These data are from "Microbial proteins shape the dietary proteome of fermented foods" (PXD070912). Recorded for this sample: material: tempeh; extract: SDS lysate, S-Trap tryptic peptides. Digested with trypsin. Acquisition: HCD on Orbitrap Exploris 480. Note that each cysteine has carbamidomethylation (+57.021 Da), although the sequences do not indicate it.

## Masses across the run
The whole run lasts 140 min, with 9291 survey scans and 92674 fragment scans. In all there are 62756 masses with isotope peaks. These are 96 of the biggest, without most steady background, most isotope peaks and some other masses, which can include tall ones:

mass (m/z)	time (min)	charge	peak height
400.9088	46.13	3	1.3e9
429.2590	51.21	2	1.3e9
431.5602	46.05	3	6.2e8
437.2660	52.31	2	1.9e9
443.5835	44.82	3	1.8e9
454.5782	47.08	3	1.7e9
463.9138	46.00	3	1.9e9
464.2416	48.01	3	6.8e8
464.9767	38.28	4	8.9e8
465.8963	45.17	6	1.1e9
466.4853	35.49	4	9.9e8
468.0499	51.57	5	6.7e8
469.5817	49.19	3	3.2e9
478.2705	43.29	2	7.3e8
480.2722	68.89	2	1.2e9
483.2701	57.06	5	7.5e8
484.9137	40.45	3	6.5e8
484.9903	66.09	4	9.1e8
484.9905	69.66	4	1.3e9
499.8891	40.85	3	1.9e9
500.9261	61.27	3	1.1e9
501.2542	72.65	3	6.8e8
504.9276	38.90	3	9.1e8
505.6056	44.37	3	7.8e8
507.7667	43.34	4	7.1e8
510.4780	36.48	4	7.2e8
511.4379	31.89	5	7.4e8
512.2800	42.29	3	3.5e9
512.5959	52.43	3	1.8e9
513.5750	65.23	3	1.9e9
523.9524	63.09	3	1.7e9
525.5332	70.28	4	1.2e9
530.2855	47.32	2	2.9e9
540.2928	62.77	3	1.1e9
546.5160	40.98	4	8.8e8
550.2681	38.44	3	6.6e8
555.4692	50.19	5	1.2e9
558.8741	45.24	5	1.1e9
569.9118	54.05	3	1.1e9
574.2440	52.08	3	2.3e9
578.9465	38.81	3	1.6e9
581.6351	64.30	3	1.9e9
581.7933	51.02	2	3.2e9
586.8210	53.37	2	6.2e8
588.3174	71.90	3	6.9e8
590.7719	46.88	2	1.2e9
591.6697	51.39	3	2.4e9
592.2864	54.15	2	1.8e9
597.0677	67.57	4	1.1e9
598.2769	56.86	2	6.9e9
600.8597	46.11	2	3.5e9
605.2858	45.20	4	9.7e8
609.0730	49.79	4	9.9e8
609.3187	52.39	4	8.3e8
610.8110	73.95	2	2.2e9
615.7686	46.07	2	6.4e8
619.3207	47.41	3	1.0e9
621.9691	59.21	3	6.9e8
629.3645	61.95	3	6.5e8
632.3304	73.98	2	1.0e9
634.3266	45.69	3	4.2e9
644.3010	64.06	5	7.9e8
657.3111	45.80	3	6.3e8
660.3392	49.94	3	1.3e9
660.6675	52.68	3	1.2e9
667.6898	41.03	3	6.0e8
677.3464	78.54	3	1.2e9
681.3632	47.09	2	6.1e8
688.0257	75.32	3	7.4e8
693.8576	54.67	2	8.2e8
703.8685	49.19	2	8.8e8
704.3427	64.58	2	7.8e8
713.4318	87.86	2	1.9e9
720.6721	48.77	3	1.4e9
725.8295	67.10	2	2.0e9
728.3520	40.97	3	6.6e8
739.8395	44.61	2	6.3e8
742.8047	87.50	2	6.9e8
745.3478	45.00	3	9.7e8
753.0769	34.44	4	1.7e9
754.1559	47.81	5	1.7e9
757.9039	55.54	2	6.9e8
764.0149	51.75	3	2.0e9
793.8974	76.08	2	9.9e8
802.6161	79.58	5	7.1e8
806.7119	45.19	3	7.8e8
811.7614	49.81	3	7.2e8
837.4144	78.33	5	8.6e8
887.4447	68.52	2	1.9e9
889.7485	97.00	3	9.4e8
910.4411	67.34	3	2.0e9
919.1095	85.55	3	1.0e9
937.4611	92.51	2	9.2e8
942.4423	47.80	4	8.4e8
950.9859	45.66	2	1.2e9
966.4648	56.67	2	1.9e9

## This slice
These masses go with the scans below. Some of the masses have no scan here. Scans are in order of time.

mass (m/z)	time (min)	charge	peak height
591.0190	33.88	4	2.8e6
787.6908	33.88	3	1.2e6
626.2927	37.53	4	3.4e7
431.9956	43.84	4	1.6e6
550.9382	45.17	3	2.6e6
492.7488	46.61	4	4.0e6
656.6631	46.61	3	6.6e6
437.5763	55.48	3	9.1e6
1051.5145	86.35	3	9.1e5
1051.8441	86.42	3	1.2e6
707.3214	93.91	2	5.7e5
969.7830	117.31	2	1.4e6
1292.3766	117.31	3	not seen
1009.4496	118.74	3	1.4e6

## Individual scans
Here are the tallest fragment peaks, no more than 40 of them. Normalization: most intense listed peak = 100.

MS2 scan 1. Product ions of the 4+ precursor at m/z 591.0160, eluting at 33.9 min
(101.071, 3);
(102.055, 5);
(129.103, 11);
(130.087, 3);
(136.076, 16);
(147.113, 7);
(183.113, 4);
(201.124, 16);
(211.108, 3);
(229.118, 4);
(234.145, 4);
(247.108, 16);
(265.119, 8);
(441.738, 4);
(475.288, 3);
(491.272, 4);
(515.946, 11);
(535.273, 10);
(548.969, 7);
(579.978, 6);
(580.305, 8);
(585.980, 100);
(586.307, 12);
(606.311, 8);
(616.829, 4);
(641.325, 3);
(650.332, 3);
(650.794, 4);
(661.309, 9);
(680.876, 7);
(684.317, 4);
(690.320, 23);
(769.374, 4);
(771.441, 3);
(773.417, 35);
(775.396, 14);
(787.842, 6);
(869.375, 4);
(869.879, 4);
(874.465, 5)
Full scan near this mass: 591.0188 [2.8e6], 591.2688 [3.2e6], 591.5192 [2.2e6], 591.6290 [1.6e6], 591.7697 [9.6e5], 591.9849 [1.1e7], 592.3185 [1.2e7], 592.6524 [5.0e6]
Fragment assignments: 147.113 = y1 +K, 535.273 = y5, 606.311 = y6 +A, 769.374 = y7 +Y, 661.309 = y19+++, 690.320 = y20+++ +S, 129.103 = y1-H2O, 130.087 = y1-NH3, 201.124 = y2-NH3, 787.842 = b15-H2O++, 869.375 = b16-H2O++, 102.055 = a1, 265.119 = a2, 136.076 = Y immonium, 869.879 = b16-H2O++ isotope
Proposed sequence: EYSGDASHKSKEASDYASETAK, probability 90%
Probably mixed in: EVGQKTKEVGQDIQSK (3+), giving 229.118 = b2, 234.145 = y2, 475.288 = y4, 771.441 = b7, 775.396 = y7, 874.465 = y8

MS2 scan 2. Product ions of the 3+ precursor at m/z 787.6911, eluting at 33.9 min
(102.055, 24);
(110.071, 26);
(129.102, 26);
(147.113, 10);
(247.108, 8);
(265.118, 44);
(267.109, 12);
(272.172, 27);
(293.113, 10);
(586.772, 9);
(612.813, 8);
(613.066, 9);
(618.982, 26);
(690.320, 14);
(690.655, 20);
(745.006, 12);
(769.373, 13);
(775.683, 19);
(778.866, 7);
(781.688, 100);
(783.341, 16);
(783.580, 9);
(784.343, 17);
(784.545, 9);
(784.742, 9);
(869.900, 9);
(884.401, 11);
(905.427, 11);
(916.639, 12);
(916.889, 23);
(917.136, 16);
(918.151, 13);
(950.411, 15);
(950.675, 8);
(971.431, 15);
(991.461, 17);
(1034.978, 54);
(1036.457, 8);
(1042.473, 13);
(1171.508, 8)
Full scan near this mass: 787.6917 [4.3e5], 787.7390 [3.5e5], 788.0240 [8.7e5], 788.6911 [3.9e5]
The same neutral mass as scan 1, at another charge and at about the same time. The peaks in common include scan 1's y1, y7 and y20+++.
Fragment assignments: 147.113 = y1 +K, 769.373 = y7, 884.401 = y8 +D, 971.431 = y9 +S, 1042.473 = y10 +A, 1171.508 = y11 +E, 905.427 = y17++, 991.461 = y19++ +GD, 1034.978 = y20++ +S, 690.320 = y20+++, 293.113 = b2 +EY, 129.102 = y1-H2O, 586.772 = b11-H2O++, 102.055 = a1, 265.118 = a2, 781.688 = parent-H2O+++, 110.071 = H immonium, 690.655 = y20+++ isotope
Proposed sequence: EYSGDASHKSKEASDYASETAK, probability 90%

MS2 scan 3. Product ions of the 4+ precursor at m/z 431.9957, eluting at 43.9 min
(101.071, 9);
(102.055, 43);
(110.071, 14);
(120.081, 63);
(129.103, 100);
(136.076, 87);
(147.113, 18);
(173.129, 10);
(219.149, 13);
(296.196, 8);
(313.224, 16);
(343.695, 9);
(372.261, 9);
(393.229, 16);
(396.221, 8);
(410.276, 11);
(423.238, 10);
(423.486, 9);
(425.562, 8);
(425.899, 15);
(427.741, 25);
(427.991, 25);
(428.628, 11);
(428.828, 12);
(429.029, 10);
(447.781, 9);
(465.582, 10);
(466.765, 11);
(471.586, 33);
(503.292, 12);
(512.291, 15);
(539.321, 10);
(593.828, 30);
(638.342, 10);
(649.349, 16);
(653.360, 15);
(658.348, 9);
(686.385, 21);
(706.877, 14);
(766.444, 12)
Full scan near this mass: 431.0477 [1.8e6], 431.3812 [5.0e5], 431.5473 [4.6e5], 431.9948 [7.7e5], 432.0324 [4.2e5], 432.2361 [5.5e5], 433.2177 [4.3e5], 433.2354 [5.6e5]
Fragment assignments: 147.113 = y1 +K, 653.360 = y6, 766.444 = y7 +L, 512.291 = y9++ +EK, 593.828 = y10++ +Y, 396.221 = y10+++, 658.348 = y11++ +E, 706.877 = y12++ +P, 471.586 = y12+++, 313.224 = b3 +KLA, 410.276 = b4 +P, 539.321 = b5 +E, 129.103 = y1-H2O, 503.292 = y9-H2O++, 649.349 = y11-H2O++, 296.196 = b3-NH3, 427.741 = parent-NH3++++, 102.055 = E immonium, 120.081 = F immonium, 136.076 = Y immonium, 427.991 = parent-NH3++++ isotope
Proposed sequence: KLAPEYEKLGSSFKK, probability 99%

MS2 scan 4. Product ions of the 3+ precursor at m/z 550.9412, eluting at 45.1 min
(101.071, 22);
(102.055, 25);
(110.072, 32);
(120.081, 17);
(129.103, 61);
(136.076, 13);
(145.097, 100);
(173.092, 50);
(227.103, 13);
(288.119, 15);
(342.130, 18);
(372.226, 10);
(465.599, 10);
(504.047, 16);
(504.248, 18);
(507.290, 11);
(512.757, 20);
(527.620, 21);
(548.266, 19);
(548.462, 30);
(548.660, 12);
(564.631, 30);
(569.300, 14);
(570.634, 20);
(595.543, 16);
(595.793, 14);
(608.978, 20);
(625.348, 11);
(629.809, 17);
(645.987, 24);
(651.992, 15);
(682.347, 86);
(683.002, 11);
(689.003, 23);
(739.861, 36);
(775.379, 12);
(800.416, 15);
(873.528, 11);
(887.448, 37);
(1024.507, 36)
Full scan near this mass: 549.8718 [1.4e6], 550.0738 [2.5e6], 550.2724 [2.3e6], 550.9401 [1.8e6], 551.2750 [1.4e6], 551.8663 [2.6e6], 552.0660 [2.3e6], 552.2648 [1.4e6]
Fragment assignments: 372.226 = y4, 800.416 = y8, 887.448 = y9 +S, 1024.507 = y10 +H, 512.757 = y10++, 569.300 = y11++ +I, 682.347 = y13++ +PE, 739.861 = y14++ +D, 775.379 = y15++ +A, 173.092 = b2 +TA, 288.119 = b3 +D, 129.103 = y1-H2O, 504.248 = y10-NH3++, 145.097 = a2, 227.103 = int PE, 342.130 = int DPE, 102.055 = E immonium, 110.072 = H immonium
Proposed sequence: TADPEIHSGELEAGPK, probability 99%

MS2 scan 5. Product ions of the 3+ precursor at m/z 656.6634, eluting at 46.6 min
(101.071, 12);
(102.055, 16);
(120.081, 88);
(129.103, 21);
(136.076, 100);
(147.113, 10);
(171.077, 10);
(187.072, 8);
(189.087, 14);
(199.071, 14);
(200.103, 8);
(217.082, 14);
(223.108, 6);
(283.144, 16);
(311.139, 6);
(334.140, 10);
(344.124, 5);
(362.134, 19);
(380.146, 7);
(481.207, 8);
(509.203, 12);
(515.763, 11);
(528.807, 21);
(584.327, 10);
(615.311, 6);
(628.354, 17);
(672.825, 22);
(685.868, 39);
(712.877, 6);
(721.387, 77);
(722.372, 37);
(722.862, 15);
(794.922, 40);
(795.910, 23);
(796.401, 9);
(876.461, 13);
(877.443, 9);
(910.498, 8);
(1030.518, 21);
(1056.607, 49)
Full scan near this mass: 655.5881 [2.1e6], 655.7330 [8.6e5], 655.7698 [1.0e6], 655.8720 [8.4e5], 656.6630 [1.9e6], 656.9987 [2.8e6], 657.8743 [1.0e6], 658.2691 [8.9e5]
Fragment assignments: 147.113 = y1 +K, 1056.607 = y9, 528.807 = y9++, 628.354 = y11++ +AQ, 685.868 = y12++ +D, 721.387 = y13++ +A, 794.922 = y14++ +F, 876.461 = y15++ +Y, 217.082 = b2 +ES, 380.146 = b3 +Y, 129.103 = y1-H2O, 584.327 = y10-NH3++, 712.877 = y13-NH3++, 199.071 = b2-H2O, 362.134 = b3-H2O, 509.203 = b4-H2O, 102.055 = a1, 189.087 = a2, 187.072 = int AD, 200.103 = int AQ, 283.144 = int YF-CO, 311.139 = int YF, 334.140 = int FAD, 101.071 = Q immonium, 120.081 = F immonium, 136.076 = Y immonium
Proposed sequence: ESYFADAQPLQKEEGKK, probability 90%

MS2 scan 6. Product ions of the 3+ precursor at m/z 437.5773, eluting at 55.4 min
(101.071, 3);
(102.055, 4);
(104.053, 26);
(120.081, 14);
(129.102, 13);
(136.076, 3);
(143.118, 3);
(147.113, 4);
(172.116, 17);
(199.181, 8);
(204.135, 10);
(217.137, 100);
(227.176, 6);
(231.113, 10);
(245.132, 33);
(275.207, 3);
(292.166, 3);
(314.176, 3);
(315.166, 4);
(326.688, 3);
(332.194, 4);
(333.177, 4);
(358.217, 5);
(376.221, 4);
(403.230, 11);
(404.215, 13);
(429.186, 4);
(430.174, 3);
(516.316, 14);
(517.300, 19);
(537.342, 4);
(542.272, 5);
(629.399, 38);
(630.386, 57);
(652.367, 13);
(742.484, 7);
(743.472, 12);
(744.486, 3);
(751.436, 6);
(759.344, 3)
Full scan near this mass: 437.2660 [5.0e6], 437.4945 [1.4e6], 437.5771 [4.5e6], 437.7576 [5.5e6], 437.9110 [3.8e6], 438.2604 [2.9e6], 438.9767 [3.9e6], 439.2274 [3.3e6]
Fragment assignments: 147.113 = y1 +K, 275.207 = y2 +K, 537.342 = y4 +VY, 652.367 = y5 +D, 326.688 = y5++, 751.436 = y6 +V, 376.221 = y6++, 129.102 = y1-H2O, 429.186 = b4-H2O, 430.174 = b4-NH3, 542.272 = b5-H2O, 101.071 = a1, 120.081 = F immonium, 136.076 = Y immonium
Proposed sequence: QFNGLVDVYKK, probability 90%

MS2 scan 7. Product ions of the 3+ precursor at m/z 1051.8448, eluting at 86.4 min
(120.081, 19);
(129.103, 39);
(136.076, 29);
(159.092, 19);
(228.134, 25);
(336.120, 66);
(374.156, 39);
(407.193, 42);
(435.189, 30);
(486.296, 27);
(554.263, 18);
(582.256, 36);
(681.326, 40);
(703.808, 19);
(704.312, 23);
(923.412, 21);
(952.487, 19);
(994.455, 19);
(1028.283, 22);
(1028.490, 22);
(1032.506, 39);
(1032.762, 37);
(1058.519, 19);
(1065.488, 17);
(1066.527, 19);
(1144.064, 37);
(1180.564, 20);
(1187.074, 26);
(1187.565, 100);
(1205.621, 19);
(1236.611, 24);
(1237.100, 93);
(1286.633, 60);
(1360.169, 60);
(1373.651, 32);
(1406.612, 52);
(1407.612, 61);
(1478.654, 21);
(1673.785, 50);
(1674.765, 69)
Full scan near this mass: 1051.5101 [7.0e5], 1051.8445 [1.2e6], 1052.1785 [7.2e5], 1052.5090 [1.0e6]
Fragment assignments: 923.412 = y8, 994.455 = y9 +A, 1065.488 = y10 +A, 1406.612 = y13 +PED, 703.808 = y13++, 1673.785 = y16 +PVA, 1144.064 = y22++, 1187.565 = y23++ +S, 1237.100 = y24++ +V, 1286.633 = y25++ +V, 1360.169 = y26++ +F, 336.120 = b3 +YGD, 435.189 = b4 +V, 582.256 = b5 +F, 681.326 = b6 +V, 407.193 = a4, 554.263 = a5, 120.081 = F immonium, 136.076 = Y immonium, 704.312 = y13++ isotope, 1407.612 = y13 isotope
Proposed sequence: YGDVFVVSGDLAQ[+0.9840]KPVAPEDAAMMQSAEAR, probability 65% or YGDVFVVSGDLAQKPVAPEDAAMMQSAEAR via the M+1 peak, probability 5%

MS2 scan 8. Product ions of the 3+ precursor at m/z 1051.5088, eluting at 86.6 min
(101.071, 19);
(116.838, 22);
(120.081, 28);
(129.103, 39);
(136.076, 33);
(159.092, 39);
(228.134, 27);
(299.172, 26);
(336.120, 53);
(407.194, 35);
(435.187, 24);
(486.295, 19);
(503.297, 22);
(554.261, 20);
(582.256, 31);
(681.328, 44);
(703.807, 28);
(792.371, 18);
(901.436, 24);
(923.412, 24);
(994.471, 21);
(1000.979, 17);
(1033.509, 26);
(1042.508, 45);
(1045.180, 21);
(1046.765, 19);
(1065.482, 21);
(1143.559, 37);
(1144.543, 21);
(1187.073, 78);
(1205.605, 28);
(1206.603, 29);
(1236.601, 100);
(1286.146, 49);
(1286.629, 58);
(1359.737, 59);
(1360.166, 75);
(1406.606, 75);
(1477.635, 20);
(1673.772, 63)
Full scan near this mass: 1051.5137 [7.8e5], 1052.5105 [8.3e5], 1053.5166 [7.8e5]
Fragment assignments: 792.371 = y7, 923.412 = y8 +M, 1065.482 = y10 +AA, 1406.606 = y13 +PED, 703.807 = y13++, 1477.635 = y14 +A, 1673.772 = y16 +PV, 901.436 = y17++ +K, 1000.979 = y19++ +AQ, 1143.559 = y22++ +GDL, 1187.073 = y23++ +S, 1236.601 = y24++ +V, 1286.146 = y25++ +V, 336.120 = b3 +YGD, 435.187 = b4 +V, 582.256 = b5 +F, 681.328 = b6 +V, 1205.605 = b12-H2O, 407.194 = a4, 554.261 = a5, 101.071 = Q immonium, 120.081 = F immonium, 136.076 = Y immonium, 1206.603 = b12-H2O isotope
Proposed sequence: YGDVFVVSGDLAQKPVAPEDAAMMQSAEAR, probability 90%

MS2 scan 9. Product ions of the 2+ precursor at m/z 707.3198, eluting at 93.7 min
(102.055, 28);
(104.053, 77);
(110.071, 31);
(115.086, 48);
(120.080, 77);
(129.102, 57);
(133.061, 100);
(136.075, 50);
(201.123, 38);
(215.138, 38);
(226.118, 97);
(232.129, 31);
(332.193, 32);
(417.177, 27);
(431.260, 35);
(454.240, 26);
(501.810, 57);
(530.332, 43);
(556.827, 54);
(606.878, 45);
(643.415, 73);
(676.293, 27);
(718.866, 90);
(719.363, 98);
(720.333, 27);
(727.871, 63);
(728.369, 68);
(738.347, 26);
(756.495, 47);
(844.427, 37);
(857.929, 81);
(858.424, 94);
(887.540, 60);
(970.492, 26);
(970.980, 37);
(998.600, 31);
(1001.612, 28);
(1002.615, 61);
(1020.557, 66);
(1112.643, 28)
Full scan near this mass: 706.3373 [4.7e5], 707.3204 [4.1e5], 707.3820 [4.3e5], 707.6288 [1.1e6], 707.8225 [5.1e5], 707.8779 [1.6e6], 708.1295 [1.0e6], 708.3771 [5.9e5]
Fragment assignments: 133.061 = y1 +N, 232.129 = y2 +V, 676.293 = y6, 738.347 = b6, 720.333 = b6-H2O, 102.055 = a1, 215.138 = a2, 104.053 = M immonium, 120.080 = F immonium, 136.075 = Y immonium
Proposed sequence: ELAFNYPSEMVN, probability 65%

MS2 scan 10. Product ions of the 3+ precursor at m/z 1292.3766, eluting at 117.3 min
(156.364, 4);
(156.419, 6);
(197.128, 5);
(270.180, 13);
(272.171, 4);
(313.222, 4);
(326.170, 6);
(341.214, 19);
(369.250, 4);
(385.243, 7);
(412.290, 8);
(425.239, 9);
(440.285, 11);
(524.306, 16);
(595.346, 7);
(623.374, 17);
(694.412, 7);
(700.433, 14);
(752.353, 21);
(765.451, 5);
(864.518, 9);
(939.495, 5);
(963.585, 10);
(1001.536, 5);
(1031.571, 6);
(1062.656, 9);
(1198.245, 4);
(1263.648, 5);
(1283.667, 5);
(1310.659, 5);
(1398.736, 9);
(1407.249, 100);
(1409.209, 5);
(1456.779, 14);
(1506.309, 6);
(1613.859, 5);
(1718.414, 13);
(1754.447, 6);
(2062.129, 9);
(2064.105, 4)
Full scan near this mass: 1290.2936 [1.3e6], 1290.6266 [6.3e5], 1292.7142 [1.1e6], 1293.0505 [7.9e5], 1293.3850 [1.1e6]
Fragment assignments: 700.433 = y6, 2062.129 = y18, 1031.571 = y18++, 1407.249 = y26++, 1456.779 = y27++ +V, 1506.309 = y28++ +V, 1718.414 = y32++, 270.180 = b3 +VGL, 369.250 = b4 +V, 440.285 = b5 +A, 765.451 = b8 +PID, 864.518 = b9 +V, 963.585 = b10 +V, 1062.656 = b11 +V, 1398.736 = y26-NH3++, 412.290 = a5, 197.128 = int VP, 326.170 = int PID, 425.239 = int PIDV, 524.306 = int PIDVV, 623.374 = int PIDVVV
Proposed sequence: VGLVAPIDVVVPPGNTGLDPSQTSFFQVLNIPTKINK, probability 90%

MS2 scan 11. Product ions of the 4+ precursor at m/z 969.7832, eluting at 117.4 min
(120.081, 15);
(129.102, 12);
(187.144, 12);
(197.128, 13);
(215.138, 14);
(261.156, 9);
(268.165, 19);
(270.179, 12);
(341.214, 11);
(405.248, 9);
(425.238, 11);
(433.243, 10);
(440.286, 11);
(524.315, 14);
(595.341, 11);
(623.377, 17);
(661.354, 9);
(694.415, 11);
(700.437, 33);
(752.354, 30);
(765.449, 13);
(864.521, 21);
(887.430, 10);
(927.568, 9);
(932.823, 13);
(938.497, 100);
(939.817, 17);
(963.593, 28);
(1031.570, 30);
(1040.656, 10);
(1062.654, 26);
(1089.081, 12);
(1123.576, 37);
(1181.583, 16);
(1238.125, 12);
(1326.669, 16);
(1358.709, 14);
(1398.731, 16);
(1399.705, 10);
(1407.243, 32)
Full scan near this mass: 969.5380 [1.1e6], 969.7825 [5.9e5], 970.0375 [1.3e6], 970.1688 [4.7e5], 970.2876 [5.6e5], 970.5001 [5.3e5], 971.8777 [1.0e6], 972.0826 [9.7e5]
Fragment assignments: 261.156 = y2 +NK, 700.437 = y6, 927.568 = y8 +NI, 1040.656 = y9 +L, 1031.570 = y18++, 1089.081 = y19++ +D, 1358.709 = y25++, 1407.243 = y26++ +P, 938.497 = y26+++, 270.179 = b3 +VGL, 440.286 = b5 +VA, 765.449 = b8 +PID, 864.521 = b9 +V, 963.593 = b10 +V, 1062.654 = b11 +V, 1398.731 = y26-NH3++, 129.102 = a2, 197.128 = int VP, 268.165 = int VAP, 425.238 = int PIDV, 623.377 = int PIDVVV, 120.081 = F immonium
Proposed sequence: VGLVAPIDVVVPPGNTGLDPSQTSFFQVLNIPTKINK via the M+1 peak, probability 80% or VGLVAPIDVVVPPGN[+0.9840]TGLDPSQTSFFQVLNIPTKINK, probability 5%

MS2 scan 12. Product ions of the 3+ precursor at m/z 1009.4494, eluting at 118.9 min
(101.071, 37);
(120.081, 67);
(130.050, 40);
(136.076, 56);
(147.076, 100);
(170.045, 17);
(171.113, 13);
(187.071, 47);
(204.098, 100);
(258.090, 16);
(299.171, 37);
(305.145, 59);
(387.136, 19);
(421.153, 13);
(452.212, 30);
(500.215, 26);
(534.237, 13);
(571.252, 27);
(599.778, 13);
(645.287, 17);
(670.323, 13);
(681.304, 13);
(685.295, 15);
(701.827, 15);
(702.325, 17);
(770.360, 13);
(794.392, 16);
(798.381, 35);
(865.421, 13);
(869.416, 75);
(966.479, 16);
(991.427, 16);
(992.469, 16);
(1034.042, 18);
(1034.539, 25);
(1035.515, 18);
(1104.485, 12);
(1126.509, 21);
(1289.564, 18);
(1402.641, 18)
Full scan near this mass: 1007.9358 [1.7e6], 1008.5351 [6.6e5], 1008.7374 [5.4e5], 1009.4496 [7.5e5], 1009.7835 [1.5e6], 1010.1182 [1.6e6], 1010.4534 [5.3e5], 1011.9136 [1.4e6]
Fragment assignments: 147.076 = y1 +Q, 204.098 = y2 +G, 305.145 = y3 +T, 452.212 = y4 +F, 171.113 = b2 +VA, 299.171 = b3 +Q, 685.295 = b6 +PCE, 798.381 = b7 +I, 869.416 = b8 +A, 1126.509 = b10 +PC, 1289.564 = b11 +Y, 1402.641 = b12 +L, 130.050 = y1-NH3, 187.071 = y2-NH3, 258.090 = int PC, 387.136 = int PCE, 421.153 = int PCY, 500.215 = int PCEI, 534.237 = int PCYL, 571.252 = int PCEIA, 681.304 = int PCYLF, 794.392 = int PCYLFL, 101.071 = Q immonium, 120.081 = F immonium, 136.076 = Y immonium
Proposed sequence: VAQPCEIAPCYLFLATCQDSSYFTGQ, probability 99%

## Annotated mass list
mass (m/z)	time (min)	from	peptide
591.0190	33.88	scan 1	EYSGDASHKSKEASDYASETAK
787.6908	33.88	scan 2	EYSGDASHKSKEASDYASETAK
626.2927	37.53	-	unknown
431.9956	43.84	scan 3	KLAPEYEKLGSSFKK
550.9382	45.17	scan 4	TADPEIHSGELEAGPK
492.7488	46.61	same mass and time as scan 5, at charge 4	ESYFADAQPLQKEEGKK
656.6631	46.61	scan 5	ESYFADAQPLQKEEGKK
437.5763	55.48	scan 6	QFNGLVDVYKK
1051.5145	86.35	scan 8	YGDVFVVSGDLAQKPVAPEDAAMMQSAEAR
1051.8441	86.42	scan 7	YGDVFVVSGDLAQ[+0.9840]KPVAPEDAAMMQSAEAR (uncertain)
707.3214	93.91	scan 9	ELAFNYPSEMVN (uncertain)
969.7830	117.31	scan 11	VGLVAPIDVVVPPGNTGLDPSQTSFFQVLNIPTKINK via the M+1 peak (uncertain)
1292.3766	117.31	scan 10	VGLVAPIDVVVPPGNTGLDPSQTSFFQVLNIPTKINK
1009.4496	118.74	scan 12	VAQPCEIAPCYLFLATCQDSSYFTGQ